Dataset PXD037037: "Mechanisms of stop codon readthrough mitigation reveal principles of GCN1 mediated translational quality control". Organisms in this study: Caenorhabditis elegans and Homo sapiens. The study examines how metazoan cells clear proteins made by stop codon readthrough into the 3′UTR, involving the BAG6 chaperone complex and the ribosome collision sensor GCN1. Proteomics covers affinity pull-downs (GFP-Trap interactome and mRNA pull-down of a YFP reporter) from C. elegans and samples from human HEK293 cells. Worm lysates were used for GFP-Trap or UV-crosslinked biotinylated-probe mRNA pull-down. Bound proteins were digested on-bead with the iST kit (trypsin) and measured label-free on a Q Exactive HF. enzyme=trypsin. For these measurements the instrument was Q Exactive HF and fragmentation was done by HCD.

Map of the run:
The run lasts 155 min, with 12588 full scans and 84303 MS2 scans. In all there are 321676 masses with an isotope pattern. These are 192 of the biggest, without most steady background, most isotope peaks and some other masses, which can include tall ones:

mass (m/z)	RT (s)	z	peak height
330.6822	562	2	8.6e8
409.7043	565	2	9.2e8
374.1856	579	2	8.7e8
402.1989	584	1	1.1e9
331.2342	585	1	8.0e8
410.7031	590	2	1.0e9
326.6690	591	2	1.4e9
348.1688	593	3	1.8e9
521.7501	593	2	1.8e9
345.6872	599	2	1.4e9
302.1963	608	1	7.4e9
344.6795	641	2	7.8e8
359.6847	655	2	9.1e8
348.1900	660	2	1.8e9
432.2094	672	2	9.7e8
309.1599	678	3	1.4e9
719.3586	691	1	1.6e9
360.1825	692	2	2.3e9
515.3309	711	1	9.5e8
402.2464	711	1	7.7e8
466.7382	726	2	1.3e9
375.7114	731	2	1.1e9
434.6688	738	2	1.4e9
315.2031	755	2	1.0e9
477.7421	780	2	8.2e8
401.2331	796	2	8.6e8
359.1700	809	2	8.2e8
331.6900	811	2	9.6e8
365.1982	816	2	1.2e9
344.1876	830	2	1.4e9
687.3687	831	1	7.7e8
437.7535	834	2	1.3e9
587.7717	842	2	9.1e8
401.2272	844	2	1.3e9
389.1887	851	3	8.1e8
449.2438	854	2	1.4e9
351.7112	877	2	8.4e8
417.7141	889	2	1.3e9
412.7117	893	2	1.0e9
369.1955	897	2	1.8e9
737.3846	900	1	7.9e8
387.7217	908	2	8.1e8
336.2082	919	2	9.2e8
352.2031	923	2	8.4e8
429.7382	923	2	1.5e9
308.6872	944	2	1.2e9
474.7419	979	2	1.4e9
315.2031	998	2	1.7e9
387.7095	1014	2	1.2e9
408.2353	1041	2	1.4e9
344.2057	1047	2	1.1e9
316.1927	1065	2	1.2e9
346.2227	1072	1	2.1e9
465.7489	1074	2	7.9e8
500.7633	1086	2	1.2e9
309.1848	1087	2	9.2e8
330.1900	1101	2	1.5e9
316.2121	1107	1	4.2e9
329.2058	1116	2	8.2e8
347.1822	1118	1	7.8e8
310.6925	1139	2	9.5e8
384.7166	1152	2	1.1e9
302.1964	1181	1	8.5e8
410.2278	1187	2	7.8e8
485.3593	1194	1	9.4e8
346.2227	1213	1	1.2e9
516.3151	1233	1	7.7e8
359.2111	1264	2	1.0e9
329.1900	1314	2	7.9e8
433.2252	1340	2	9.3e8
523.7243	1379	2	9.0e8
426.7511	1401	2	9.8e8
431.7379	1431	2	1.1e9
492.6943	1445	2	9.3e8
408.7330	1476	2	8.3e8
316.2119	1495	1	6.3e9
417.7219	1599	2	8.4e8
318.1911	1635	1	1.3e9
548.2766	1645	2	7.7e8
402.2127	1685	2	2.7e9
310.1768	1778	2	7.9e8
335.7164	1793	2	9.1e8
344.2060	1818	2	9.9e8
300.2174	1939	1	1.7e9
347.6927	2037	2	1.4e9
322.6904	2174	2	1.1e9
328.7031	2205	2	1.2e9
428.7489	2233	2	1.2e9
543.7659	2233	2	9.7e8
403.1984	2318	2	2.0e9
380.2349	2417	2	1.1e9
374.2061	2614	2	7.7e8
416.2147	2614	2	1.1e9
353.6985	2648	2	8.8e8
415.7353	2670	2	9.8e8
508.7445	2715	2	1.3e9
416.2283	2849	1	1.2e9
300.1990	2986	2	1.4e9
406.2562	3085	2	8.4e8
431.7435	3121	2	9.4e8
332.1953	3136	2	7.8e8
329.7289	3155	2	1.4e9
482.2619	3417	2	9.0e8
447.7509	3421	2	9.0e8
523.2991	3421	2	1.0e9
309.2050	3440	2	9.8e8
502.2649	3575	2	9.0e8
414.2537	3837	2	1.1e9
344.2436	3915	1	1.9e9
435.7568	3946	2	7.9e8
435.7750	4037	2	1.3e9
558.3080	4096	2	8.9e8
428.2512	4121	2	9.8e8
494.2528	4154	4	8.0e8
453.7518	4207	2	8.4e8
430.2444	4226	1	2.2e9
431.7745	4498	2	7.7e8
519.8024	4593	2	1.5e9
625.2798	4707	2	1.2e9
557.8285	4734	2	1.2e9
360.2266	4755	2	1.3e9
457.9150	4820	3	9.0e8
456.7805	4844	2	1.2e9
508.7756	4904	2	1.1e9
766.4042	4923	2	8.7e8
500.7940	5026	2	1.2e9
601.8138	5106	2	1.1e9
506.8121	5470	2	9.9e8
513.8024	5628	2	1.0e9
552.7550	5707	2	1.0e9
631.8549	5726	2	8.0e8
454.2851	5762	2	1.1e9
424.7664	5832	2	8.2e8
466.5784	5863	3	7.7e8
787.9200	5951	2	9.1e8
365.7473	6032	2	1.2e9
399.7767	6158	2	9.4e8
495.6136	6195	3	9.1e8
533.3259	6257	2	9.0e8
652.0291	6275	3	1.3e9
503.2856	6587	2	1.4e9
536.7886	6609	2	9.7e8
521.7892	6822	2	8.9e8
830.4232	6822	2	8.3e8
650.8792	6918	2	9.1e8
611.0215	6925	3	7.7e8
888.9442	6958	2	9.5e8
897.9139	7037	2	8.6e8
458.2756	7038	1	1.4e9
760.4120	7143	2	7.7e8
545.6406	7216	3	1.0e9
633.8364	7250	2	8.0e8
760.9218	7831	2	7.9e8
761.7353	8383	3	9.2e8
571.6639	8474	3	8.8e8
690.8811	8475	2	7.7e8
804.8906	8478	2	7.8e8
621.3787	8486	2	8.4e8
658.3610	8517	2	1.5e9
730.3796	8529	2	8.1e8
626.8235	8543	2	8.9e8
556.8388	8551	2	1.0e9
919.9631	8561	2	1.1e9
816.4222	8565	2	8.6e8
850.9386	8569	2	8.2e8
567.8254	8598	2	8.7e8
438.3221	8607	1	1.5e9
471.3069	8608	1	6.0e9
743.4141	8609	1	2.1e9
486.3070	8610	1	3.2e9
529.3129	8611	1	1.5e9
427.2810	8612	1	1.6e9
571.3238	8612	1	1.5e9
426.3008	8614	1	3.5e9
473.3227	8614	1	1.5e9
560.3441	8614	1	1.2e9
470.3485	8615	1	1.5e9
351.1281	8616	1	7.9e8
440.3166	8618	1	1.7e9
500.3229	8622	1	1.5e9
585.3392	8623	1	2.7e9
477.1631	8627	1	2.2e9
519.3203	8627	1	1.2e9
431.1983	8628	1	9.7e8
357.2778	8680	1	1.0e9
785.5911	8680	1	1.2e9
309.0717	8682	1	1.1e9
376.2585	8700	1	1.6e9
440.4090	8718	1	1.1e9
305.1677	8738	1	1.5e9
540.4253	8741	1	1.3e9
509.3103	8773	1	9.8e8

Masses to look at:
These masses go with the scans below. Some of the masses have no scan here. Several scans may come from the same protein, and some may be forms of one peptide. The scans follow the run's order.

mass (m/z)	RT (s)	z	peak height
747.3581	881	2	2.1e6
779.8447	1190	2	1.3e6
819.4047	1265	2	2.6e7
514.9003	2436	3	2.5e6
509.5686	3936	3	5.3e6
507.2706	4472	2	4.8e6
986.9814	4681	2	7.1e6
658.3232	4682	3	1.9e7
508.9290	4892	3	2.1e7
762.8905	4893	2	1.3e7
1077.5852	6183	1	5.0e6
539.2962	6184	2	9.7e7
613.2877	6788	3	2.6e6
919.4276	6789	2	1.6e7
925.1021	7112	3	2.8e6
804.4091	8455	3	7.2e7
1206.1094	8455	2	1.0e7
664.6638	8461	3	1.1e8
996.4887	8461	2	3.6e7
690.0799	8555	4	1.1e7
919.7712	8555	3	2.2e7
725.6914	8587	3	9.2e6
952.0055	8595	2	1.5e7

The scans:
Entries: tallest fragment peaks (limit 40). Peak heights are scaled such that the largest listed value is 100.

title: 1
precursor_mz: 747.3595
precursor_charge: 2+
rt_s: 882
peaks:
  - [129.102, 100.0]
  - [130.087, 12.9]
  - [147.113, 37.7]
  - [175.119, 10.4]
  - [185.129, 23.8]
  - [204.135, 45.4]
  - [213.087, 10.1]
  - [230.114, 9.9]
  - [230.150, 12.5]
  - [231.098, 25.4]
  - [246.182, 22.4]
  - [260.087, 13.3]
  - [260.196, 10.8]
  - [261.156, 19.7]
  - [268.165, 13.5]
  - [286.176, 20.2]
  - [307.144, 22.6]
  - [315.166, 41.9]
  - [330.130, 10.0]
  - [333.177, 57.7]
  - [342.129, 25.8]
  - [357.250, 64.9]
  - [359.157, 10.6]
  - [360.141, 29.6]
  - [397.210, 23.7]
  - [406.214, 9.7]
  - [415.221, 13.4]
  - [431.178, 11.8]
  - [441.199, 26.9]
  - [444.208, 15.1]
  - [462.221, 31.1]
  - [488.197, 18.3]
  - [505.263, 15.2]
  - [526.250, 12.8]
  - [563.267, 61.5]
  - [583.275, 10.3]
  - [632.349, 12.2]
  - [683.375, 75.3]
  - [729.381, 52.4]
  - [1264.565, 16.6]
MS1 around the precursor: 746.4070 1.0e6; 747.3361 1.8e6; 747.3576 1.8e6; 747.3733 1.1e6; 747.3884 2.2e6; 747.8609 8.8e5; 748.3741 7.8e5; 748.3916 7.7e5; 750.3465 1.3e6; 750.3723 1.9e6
Plausible peptides: {"TKDDGDAQTSTLNK": 0.60, "something unlisted": 0.40}
From: Aminopeptidase-like protein AC3.5 (AC3.5, Q17405), if the peptide is right
Fragment ions:
y1-18	129.102
y1-17	130.087
y1	147.113
b2	230.150
y2	261.156
y12	1264.565

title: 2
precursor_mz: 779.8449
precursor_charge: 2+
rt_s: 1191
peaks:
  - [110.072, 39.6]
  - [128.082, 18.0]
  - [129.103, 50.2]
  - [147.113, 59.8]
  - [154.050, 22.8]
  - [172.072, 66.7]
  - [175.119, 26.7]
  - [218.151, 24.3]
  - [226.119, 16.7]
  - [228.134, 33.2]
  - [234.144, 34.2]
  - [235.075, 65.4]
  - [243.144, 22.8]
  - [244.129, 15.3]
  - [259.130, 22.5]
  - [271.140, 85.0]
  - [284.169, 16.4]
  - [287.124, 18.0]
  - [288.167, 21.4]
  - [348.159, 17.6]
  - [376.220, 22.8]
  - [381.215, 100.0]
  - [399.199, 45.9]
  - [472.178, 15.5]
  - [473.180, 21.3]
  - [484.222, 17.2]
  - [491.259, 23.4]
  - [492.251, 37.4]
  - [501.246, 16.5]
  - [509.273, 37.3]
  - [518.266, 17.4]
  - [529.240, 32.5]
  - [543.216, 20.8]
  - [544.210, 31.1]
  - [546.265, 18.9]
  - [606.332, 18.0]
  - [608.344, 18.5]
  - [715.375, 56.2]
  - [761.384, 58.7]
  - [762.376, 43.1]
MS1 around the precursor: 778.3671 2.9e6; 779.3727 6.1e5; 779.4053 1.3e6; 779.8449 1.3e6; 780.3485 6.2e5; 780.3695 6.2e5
Plausible peptides: {"SM[Oxidation]IETFM[Oxidation]EHHHK": 0.90}
From: Aminopeptidase-like protein AC3.5 (AC3.5, Q17405)
Fragment ions:
H immonium	110.072
y1-18	129.103
y1	147.113
b2	235.075
y2	284.169
b3	348.159

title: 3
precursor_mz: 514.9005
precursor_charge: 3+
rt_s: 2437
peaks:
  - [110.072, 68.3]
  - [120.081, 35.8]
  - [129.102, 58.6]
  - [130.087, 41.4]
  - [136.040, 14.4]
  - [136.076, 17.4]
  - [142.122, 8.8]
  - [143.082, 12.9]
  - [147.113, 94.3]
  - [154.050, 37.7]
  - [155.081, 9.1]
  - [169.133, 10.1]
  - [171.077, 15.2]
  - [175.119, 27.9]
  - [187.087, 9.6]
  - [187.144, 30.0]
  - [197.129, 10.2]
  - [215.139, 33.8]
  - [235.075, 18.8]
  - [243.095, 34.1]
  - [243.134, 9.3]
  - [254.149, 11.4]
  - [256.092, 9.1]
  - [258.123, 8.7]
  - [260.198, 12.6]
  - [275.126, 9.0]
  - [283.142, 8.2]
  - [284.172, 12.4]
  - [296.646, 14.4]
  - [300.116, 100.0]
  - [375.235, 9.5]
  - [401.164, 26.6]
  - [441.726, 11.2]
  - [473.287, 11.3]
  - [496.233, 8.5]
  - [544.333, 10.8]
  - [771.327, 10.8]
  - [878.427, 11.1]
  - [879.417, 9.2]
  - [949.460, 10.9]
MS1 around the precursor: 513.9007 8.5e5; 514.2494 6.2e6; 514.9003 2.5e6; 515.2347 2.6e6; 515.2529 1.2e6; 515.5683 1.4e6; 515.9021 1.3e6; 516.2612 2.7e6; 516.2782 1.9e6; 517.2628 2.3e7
Relative to scan 2, this peptide measures about 16.00 Da lighter. Shared peaks include scan 2's b2, y1 and y2.
Plausible peptides: {"SM[Oxidation]IETFMEHHHK": 0.80, "SMIETFM[Oxidation]EHHHK": 0.10}
Too few site-determining ions to place the modification firmly.
From: Aminopeptidase-like protein AC3.5 (AC3.5, Q17405)
Fragment ions (first sequence):
H immonium	110.072
F immonium	120.081
y1-18	129.102
y1-17	130.087
y1	147.113
b2-64	171.077
b2	235.075
y2	284.172

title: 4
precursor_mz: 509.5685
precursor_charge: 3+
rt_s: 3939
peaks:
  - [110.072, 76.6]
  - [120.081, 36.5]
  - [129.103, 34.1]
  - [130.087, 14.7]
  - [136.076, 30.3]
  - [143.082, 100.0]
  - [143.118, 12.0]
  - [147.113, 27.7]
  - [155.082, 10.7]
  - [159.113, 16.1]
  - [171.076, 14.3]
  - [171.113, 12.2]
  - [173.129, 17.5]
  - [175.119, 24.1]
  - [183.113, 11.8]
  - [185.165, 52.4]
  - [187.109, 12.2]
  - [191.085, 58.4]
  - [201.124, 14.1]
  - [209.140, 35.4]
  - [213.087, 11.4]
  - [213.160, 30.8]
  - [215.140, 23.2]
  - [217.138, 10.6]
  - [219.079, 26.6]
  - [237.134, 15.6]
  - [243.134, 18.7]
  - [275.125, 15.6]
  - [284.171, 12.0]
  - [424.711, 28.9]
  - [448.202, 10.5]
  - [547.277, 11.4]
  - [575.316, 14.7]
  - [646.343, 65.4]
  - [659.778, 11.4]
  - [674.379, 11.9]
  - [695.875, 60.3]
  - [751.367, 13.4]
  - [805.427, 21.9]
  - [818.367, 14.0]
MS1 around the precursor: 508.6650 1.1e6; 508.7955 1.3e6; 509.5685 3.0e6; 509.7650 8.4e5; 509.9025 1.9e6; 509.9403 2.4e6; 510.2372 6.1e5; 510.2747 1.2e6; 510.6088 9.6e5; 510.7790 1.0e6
Plausible peptides: {"SMIETFMEHHHK": 0.90}
From: Aminopeptidase-like protein AC3.5 (AC3.5, Q17405)
Fragment ions:
H immonium	110.072
F immonium	120.081
y1-18	129.103
y1-17	130.087
y1	147.113
a2	191.085
b2	219.079
y2	284.171
y6	818.367

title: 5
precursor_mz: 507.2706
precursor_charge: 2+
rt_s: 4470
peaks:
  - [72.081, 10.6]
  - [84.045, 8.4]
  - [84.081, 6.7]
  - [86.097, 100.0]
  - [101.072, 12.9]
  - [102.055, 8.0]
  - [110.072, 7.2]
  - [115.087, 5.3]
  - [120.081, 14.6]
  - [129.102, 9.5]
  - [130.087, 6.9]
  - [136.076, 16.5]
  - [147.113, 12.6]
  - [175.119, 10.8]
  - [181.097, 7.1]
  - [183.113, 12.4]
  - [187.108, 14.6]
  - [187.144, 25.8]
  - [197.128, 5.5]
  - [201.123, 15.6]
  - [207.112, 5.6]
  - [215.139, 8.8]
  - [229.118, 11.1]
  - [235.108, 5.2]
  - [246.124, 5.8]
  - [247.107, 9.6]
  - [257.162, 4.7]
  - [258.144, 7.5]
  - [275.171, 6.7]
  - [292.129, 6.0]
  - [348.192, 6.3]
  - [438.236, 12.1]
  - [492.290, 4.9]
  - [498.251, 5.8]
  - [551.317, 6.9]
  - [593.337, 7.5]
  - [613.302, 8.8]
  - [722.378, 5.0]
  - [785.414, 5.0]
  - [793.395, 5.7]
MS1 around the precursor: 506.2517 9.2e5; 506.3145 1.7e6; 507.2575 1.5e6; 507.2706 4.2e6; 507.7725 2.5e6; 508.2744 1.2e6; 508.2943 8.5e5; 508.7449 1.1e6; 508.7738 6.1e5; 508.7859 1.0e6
Plausible peptides: {"LN[Deamidated]SFIYQK": 0.98}
From: Aminopeptidase-like protein AC3.5 (AC3.5, Q17405)
Fragment ions:
Q-17 immonium	84.045
K-17 immonium	84.081
L/I immonium	86.097
Q immonium	101.072
F immonium	120.081
y1-18	129.102
y1-17	130.087
Y immonium	136.076
y1	147.113
a2	201.123
int SF-28	207.112
b2	229.118
int SF	235.108
y2-18	257.162
y2-17	258.144
y2	275.171
int YQ	292.129
int SFI	348.192
y3	438.236
y4	551.317
y6	785.414

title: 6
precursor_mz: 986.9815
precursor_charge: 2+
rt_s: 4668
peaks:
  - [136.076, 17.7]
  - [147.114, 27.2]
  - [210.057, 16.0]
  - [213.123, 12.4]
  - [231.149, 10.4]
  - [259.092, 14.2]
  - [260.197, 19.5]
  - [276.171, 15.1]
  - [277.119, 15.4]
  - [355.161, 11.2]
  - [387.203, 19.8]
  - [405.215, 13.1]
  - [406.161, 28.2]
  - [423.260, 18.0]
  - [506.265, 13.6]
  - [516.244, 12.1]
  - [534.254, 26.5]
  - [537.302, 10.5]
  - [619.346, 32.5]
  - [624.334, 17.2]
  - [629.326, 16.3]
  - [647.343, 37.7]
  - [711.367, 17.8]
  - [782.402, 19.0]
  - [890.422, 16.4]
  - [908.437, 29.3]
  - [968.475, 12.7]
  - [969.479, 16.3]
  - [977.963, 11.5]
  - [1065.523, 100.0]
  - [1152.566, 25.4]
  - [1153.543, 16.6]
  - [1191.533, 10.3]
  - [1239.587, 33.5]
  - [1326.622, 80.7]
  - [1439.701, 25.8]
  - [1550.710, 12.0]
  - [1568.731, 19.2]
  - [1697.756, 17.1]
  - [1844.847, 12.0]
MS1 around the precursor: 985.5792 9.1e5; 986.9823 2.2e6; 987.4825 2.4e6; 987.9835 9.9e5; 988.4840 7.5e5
Plausible peptides: {"KFEEISSSPGEASSNYLK": 0.99}
From: Aminopeptidase-like protein AC3.5 (AC3.5, Q17405)
Fragment ions:
Y immonium	136.076
y1	147.114
int EE	259.092
y2	260.197
b2	276.171
int FE	277.119
int PGEA	355.161
b3-18	387.203
b3	405.215
int FEE	406.161
y3	423.260
b4-18	516.244
b4	534.254
y4	537.302
a5	619.346
y5	624.334
b5-18	629.326
b5	647.343
y6	711.367
y7	782.402
b8-18	890.422
b8	908.437
y9	968.475
precursor-18^2	977.963
y10	1065.523
y11	1152.566
b11	1191.533
y12	1239.587
y13	1326.622
y14	1439.701
b15	1550.710
y15	1568.731
y16	1697.756
y17	1844.847

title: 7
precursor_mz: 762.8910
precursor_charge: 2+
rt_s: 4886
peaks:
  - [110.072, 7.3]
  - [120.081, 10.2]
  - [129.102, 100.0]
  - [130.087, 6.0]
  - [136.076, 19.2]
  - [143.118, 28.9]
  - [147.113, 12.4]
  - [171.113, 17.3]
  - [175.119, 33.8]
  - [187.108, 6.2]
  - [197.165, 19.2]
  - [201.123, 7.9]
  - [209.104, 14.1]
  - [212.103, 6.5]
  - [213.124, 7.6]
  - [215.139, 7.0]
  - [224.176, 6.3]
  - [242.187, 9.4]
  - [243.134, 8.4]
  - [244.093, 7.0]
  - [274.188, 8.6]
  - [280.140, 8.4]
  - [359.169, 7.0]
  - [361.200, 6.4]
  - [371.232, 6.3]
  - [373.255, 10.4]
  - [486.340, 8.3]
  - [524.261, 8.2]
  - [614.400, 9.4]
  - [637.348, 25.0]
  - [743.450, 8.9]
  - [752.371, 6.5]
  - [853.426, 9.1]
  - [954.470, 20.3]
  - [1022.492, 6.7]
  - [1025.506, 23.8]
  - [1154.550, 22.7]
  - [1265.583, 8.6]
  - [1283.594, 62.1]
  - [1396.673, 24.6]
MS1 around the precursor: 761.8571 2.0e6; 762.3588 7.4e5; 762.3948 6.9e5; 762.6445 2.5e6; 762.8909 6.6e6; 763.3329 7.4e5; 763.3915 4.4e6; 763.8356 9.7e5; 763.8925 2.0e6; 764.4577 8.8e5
Plausible peptides: {"KIEEATTDIYWR": 0.99}
From: Aminopeptidase-like protein AC3.5 (AC3.5, Q17405)
Fragment ions:
Y immonium	136.076
y1	175.119
int IE-28	215.139
b2-18	224.176
b2	242.187
int IE	243.134
y2	361.200
b3	371.232
y3	524.261
y4	637.348
y5	752.371
y6	853.426
y7	954.470
y8	1025.506
y9	1154.550
y10-18	1265.583
y10	1283.594
y11	1396.673

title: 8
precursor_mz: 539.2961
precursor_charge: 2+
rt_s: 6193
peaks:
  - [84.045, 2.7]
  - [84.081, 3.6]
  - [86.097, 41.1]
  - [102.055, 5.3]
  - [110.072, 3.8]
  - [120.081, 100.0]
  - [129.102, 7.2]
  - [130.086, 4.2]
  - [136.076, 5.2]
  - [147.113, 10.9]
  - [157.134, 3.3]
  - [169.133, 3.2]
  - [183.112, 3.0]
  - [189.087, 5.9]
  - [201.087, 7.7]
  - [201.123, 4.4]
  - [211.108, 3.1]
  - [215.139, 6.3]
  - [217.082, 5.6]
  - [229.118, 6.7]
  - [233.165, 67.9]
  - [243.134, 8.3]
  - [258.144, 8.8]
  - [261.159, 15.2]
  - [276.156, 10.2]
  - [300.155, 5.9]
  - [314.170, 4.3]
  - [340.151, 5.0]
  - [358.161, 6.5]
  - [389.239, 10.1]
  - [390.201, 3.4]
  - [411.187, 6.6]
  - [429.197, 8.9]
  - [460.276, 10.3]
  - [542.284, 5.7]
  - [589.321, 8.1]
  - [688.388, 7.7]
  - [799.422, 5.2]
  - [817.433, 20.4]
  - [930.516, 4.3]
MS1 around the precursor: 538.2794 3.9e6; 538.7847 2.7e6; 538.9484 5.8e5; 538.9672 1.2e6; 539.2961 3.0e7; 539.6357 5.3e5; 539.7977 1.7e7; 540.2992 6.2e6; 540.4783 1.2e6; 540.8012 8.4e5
Plausible peptides: {"FLEVEALEK": 0.99}
From: Aminopeptidase-like protein AC3.5 (AC3.5, Q17405)
Fragment ions:
E-18 immonium	84.045
K-17 immonium	84.081
L/I immonium	86.097
E immonium	102.055
F immonium	120.081
y1-18	129.102
y1-17	130.086
y1	147.113
int EA	201.087
int EV-28	201.123
int EV-18	211.108
int LE-28	215.139
int EV	229.118
a2	233.165
int LE	243.134
y2-18	258.144
b2	261.159
y2	276.156
int VEA	300.155
int EAL	314.170
int EVE-18	340.151
int EVE	358.161
y3	389.239
b3	390.201
int EVEA	429.197
y4	460.276
y5	589.321
y6	688.388
y7-18	799.422
y7	817.433
y8	930.516

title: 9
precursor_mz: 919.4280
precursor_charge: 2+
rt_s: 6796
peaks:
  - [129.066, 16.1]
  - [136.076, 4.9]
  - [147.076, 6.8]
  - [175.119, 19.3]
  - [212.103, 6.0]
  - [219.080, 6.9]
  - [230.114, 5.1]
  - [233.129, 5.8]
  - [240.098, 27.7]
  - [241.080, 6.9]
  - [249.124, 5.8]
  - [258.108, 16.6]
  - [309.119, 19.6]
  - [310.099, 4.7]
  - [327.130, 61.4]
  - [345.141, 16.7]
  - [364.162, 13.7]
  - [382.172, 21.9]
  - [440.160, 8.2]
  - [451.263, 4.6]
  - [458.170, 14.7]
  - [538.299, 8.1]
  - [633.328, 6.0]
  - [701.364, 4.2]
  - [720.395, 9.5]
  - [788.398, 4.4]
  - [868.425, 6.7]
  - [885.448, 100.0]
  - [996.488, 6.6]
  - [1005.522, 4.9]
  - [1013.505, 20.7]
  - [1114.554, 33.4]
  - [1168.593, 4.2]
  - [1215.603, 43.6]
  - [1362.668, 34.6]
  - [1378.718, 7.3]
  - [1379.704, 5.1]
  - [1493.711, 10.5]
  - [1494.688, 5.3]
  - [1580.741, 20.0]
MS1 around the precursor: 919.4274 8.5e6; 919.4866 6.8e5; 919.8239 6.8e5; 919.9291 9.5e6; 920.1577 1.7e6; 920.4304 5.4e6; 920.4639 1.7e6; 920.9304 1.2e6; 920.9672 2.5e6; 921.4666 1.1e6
Plausible peptides: {"EQSMFTTQPSYSYLR": 0.99}
From: Aminopeptidase-like protein AC3.5 (AC3.5, Q17405)
Fragment ions:
Y immonium	136.076
y1	175.119
int SM	219.080
a2	230.114
b2-18	240.098
b2-17	241.080
int FT	249.124
b2	258.108
b3-18	327.130
b3	345.141
y3	451.263
b4-18	458.170
y4	538.299
y5	701.364
y6	788.398
y7-17	868.425
y7	885.448
y8-17	996.488
y8	1013.505
y9	1114.554
y10	1215.603
y11	1362.668
y12	1493.711
y13	1580.741

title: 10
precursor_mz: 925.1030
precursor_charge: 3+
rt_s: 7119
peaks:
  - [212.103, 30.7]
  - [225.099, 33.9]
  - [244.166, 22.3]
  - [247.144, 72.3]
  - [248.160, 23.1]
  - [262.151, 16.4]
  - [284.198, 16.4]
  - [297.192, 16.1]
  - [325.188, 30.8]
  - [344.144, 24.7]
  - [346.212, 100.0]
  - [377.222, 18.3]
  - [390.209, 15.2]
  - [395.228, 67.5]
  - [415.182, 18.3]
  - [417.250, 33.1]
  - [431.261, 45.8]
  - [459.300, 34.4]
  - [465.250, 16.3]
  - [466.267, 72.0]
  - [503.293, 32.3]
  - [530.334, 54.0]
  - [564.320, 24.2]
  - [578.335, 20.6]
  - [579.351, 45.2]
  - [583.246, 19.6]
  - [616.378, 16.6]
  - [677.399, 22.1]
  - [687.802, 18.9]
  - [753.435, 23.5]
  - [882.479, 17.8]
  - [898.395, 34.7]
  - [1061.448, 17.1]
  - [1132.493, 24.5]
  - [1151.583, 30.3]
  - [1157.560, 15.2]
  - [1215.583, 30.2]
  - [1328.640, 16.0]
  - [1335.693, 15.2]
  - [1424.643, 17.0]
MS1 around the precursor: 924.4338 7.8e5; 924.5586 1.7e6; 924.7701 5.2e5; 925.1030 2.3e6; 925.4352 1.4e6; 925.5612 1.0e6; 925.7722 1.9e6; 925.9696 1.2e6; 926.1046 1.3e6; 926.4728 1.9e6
Plausible peptides: {"HSTEQSLDYANQAIDAM[Oxidation]EHILQSR": 0.99}
From: Aminopeptidase-like protein AC3.5 (AC3.5, Q17405)
Fragment ions:
b2	225.099
y2	262.151
y6^2	377.222
y3	390.209
y4	503.293
b5	583.246
y5	616.378
b12^2	687.802
y6	753.435
y7	882.479
b8	898.395
b9	1061.448
b10	1132.493
y10-64	1151.583
y10	1215.583
y12-64	1335.693

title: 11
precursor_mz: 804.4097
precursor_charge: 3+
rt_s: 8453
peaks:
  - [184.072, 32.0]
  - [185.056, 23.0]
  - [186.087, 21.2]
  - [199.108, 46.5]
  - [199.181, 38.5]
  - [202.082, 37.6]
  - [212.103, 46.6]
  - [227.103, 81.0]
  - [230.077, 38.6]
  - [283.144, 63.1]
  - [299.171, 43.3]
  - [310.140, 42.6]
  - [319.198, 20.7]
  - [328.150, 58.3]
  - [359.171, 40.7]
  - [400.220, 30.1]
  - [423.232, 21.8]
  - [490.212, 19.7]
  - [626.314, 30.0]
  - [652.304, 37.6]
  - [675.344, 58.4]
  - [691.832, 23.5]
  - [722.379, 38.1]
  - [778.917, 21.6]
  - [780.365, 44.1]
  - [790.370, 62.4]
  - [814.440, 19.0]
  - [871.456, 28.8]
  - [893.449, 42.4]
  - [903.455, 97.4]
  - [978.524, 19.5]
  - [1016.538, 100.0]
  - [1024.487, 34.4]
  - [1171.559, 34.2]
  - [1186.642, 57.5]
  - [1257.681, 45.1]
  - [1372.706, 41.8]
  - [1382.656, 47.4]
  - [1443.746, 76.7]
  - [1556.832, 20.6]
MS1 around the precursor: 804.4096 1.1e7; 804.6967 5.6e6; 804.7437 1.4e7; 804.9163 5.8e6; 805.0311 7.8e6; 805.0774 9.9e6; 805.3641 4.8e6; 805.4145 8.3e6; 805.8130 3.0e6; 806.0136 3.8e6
Plausible peptides: {"NDPETLNAIADAGIILDNEREK": 0.99}
From: Aminopeptidase-like protein AC3.5 (AC3.5, Q17405)
Fragment ions:
int NA	186.087
int PE-28	199.108
a2	202.082
int PE	227.103
b2	230.077
int LNA	299.171
int PET-18	310.140
int PET	328.150
int TLNA	400.220
int PETLNA	626.314
y5	675.344
y13^2	722.379
y14^2	778.917
y6	790.370
y15^2	814.440
y16^2	871.456
y7	903.455
y18^2	978.524
y8	1016.538
y10	1186.642
y11	1257.681
y12	1372.706
y13	1443.746
y14	1556.832

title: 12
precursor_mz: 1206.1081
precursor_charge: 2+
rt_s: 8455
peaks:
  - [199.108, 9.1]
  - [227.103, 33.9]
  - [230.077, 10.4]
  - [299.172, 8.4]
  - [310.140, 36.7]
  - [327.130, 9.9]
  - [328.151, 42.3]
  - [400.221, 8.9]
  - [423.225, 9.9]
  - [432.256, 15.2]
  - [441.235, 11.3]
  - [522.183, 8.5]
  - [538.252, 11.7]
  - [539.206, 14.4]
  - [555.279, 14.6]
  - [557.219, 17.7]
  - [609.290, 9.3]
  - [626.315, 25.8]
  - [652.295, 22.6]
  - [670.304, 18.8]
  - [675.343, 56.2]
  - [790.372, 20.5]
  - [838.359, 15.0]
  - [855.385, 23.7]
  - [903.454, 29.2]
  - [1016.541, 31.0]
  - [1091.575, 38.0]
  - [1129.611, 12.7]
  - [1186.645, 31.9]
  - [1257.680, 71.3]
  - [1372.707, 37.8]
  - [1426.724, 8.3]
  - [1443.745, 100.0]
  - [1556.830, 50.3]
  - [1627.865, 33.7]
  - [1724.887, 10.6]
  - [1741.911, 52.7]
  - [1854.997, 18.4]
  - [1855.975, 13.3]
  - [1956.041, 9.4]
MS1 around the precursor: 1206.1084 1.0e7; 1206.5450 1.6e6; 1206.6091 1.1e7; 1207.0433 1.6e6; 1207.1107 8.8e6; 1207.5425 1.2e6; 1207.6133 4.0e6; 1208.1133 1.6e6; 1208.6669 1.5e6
The same neutral mass as scan 11, at another charge and at about the same time. Recurring here: scan 11's y6, y7, y8, y10, y11, y12, y13 and y14.
Plausible peptides: {"NDPETLNAIADAGIILDNEREK": 0.99}
From: Aminopeptidase-like protein AC3.5 (AC3.5, Q17405)
Fragment ions:
int PE-28	199.108
int PE	227.103
b2	230.077
int LNA	299.172
int PET-18	310.140
b3	327.130
int PET	328.151
int TLNA	400.221
y3	432.256
int PETL	441.235
b5-18	539.206
int PETLN	555.279
b5	557.219
int PETLNA	626.315
b6-18	652.295
b6	670.304
y5	675.343
y6	790.372
b8-17	838.359
b8	855.385
y7	903.454
y8	1016.541
y20^2	1091.575
y10	1186.645
y11	1257.680
y12	1372.707
y13-17	1426.724
y13	1443.745
y14	1556.830
y15	1627.865
y16-17	1724.887
y16	1741.911
y17	1854.997
y18	1956.041

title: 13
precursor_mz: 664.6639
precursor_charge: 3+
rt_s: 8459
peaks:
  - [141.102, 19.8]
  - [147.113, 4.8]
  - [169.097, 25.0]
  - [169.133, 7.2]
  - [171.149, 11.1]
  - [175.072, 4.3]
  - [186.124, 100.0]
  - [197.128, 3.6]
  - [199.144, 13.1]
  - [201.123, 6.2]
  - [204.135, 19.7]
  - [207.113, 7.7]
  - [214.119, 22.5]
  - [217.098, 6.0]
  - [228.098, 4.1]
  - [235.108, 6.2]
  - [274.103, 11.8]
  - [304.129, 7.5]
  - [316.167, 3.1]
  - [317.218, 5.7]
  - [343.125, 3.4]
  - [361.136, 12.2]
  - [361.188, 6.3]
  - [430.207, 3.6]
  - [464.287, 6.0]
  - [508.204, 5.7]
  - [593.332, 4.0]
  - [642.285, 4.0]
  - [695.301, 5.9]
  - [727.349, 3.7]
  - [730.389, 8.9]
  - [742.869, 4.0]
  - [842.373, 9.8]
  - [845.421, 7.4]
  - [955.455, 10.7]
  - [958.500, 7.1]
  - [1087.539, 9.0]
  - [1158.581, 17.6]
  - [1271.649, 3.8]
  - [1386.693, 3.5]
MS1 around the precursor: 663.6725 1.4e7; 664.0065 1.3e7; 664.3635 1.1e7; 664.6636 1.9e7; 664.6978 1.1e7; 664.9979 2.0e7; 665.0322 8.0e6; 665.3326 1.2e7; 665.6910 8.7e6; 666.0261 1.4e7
Plausible peptides: {"NVFSSADIAEIDHEFIGK": 0.99}
From: Aminopeptidase-like protein AC3.5 (AC3.5, Q17405)
Fragment ions:
y1	147.113
int SS	175.072
a2	186.124
y2	204.135
int FS-28	207.113
b2	214.119
int FS-18	217.098
int FS	235.108
int SAD	274.103
y3	317.218
int SSAD	361.136
b3	361.188
b4-18	430.207
y4	464.287
y5	593.332
y6	730.389
y7	845.421
y8	958.500
y9	1087.539
y10	1158.581
y12	1386.693

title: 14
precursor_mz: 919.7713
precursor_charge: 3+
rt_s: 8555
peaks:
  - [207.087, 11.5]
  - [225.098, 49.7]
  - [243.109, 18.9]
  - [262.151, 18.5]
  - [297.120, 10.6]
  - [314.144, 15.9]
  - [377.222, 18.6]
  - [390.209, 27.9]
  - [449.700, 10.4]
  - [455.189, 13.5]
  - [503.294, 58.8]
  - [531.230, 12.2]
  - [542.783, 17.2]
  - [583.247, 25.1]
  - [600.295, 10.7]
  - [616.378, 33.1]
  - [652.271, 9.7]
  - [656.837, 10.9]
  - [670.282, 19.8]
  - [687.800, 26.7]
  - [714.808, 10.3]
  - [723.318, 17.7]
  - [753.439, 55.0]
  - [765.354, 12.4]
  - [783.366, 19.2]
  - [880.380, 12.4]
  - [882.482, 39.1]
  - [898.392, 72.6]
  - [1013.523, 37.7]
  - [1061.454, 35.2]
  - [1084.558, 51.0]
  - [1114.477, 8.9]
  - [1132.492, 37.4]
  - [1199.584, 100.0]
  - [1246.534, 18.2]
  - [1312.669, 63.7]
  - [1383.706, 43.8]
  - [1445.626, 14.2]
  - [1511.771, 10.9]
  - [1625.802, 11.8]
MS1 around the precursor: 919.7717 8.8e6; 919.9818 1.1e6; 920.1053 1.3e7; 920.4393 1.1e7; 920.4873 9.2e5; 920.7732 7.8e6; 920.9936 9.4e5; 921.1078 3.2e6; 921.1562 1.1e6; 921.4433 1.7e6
Relative to scan 10, the neutral mass is about 16.00 Da lighter. Recurring here: that scan's b12^2, y2, y3, y4, y5, y6, y6^2 and y7. Shifted by that mass: scan 10's y10 to 1199.584.
Plausible peptides: {"HSTEQSLDYANQAIDAMEHILQSR": 0.99}
From: Aminopeptidase-like protein AC3.5 (AC3.5, Q17405)
Fragment ions:
b2-18	207.087
b2	225.098
int NQ	243.109
y2	262.151
int ANQ	314.144
y6^2	377.222
y3	390.209
b8^2	449.700
b4	455.189
y4	503.294
b9^2	531.230
y9^2	542.783
b5	583.247
y10^2	600.295
y5	616.378
b6-18	652.271
y11^2	656.837
b6	670.282
b12^2	687.800
b13-17^2	714.808
b13^2	723.318
y6	753.439
b7-18	765.354
b7	783.366
b8-18	880.380
y7	882.482
b8	898.392
y8	1013.523
b9	1061.454
y9	1084.558
b10-18	1114.477
b10	1132.492
y10	1199.584
b11	1246.534
y11	1312.669
y12	1383.706
b13	1445.626
y13	1511.771
y14	1625.802

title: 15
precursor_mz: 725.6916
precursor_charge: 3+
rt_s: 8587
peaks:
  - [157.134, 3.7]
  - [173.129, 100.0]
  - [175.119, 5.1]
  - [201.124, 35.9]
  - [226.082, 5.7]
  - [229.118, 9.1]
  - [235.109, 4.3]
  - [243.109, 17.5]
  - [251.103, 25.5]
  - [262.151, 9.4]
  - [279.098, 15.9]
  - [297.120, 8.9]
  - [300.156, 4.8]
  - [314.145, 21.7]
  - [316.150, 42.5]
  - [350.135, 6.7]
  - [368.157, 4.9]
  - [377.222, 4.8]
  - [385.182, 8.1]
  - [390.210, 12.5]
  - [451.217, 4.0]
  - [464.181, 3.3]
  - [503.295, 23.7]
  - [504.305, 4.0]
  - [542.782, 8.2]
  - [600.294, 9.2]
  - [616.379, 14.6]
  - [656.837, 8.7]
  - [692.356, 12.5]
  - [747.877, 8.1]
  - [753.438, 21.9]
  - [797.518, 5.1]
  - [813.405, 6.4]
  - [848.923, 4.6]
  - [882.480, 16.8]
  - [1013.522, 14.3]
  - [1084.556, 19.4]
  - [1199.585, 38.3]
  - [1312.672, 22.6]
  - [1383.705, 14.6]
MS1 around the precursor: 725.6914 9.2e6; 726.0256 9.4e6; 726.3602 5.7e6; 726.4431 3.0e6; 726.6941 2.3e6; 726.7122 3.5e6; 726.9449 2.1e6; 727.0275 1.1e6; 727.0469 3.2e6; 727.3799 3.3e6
Against scan 14, this peptide measures about 582.24 Da lighter. Recurring here: scan 14's y8, y9, y9^2, y10, y10^2, y11, y11^2 and y12. Moved by the same mass: that scan's b7 to 201.124 (b2 here), b8 to 316.150 (b3 here).
Plausible peptides: {"SLDYANQAIDAMEHILQSR": 0.99}
From: Aminopeptidase-like protein AC3.5 (AC3.5, Q17405)
Fragment ions:
a2	173.129
y1	175.119
b2	201.124
int LD	229.118
int YA	235.109
int NQ	243.109
int DY-28	251.103
y2	262.151
int DY	279.098
int AID	300.156
int ANQ	314.145
b3	316.150
int DYA	350.135
y6^2	377.222
int ANQA	385.182
y3	390.210
int DYAN	464.181
y4	503.295
y9^2	542.782
y10^2	600.294
y5	616.379
y11^2	656.837
y12^2	692.356
y13-17^2	747.877
y6	753.438
y14^2	813.405
y15^2	848.923
y7	882.480
y8	1013.522
y9	1084.556
y10	1199.585
y11	1312.672
y12	1383.705

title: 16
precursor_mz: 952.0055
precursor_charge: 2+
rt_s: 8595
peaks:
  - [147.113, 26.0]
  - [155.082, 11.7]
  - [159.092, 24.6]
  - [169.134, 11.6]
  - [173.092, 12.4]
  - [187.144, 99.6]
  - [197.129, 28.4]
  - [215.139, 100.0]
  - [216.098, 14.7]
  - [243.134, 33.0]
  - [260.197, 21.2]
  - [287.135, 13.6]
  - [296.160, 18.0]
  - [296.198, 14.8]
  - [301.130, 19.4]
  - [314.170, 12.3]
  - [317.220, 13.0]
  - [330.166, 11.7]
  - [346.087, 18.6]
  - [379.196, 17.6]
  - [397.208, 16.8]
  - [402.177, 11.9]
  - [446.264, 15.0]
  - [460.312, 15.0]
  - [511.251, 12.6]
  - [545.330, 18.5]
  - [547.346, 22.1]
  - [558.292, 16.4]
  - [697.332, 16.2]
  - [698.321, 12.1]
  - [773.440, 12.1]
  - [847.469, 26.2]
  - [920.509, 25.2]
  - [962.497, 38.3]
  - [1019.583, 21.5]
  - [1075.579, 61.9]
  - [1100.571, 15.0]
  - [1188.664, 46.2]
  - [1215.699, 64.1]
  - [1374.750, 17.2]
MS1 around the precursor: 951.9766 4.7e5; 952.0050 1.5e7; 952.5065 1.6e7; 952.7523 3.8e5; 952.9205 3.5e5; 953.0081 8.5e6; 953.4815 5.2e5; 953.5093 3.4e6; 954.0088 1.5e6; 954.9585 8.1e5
Plausible peptides: {"EIATNWIIDNWSTVLK": 0.99}
From: Aminopeptidase-like protein AC3.5 (AC3.5, Q17405)
Fragment ions:
y1	147.113
int AT-18	155.082
W immonium	159.092
int AT	173.092
a2	215.139
int TN	216.098
b2	243.134
y2	260.197
int ATN	287.135
b3-18	296.160
int NW	301.130
b3	314.170
b4-18	397.208
int TNW	402.177
y4	460.312
b5-18	511.251
y5	547.346
b6-18	697.332
b6-17	698.321
y7	847.469
y8	962.497
y9	1075.579
y10	1188.664
y11	1374.750
Probably co-isolated: TLDDDEPVVFDIVEGLK/2 at m/z 952.48, with y3 317.220, b3 330.166, y4 446.264, y5 545.330, y7 773.440, y8 920.509, y9 1019.583, y11 1215.699

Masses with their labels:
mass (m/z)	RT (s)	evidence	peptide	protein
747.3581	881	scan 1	TKDDGDAQTSTLNK (uncertain)	AC3.5, if the peptide is right
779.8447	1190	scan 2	SM[Oxidation]IETFM[Oxidation]EHHHK	AC3.5
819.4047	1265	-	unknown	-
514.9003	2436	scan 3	SM[Oxidation]IETFMEHHHK (site uncertain)	AC3.5
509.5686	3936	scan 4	SMIETFMEHHHK	AC3.5
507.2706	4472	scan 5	LN[Deamidated]SFIYQK	AC3.5
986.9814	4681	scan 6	KFEEISSSPGEASSNYLK	AC3.5
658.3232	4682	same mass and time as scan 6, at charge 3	KFEEISSSPGEASSNYLK	AC3.5
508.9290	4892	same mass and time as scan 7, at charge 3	KIEEATTDIYWR	AC3.5
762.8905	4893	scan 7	KIEEATTDIYWR	AC3.5
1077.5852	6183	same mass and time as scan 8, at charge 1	FLEVEALEK	AC3.5
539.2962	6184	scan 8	FLEVEALEK	AC3.5
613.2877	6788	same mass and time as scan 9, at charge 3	EQSMFTTQPSYSYLR	AC3.5
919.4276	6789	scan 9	EQSMFTTQPSYSYLR	AC3.5
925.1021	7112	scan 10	HSTEQSLDYANQAIDAM[Oxidation]EHILQSR	AC3.5
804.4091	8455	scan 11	NDPETLNAIADAGIILDNEREK	AC3.5
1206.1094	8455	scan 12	NDPETLNAIADAGIILDNEREK	AC3.5
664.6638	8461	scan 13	NVFSSADIAEIDHEFIGK	AC3.5
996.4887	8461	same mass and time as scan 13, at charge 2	NVFSSADIAEIDHEFIGK	AC3.5
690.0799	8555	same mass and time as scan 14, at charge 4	HSTEQSLDYANQAIDAMEHILQSR	AC3.5
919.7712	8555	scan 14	HSTEQSLDYANQAIDAMEHILQSR	AC3.5
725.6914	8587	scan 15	SLDYANQAIDAMEHILQSR	AC3.5
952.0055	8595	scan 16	EIATNWIIDNWSTVLK	AC3.5

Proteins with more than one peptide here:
- Scans 2, 3, 4, 5, 6, 7, 8, 9, 10, 11, 12, 13, 14, 15 and 16: 11 peptides of Aminopeptidase-like protein AC3.5 (AC3.5, Q17405). These scans cover residues 323-337, 419-442, 523-531, 564-581, 826-833, 837-854, 984-999, 1004-1037 and 1048-1059 of its 1090 residues. Scan 1 may belong here too.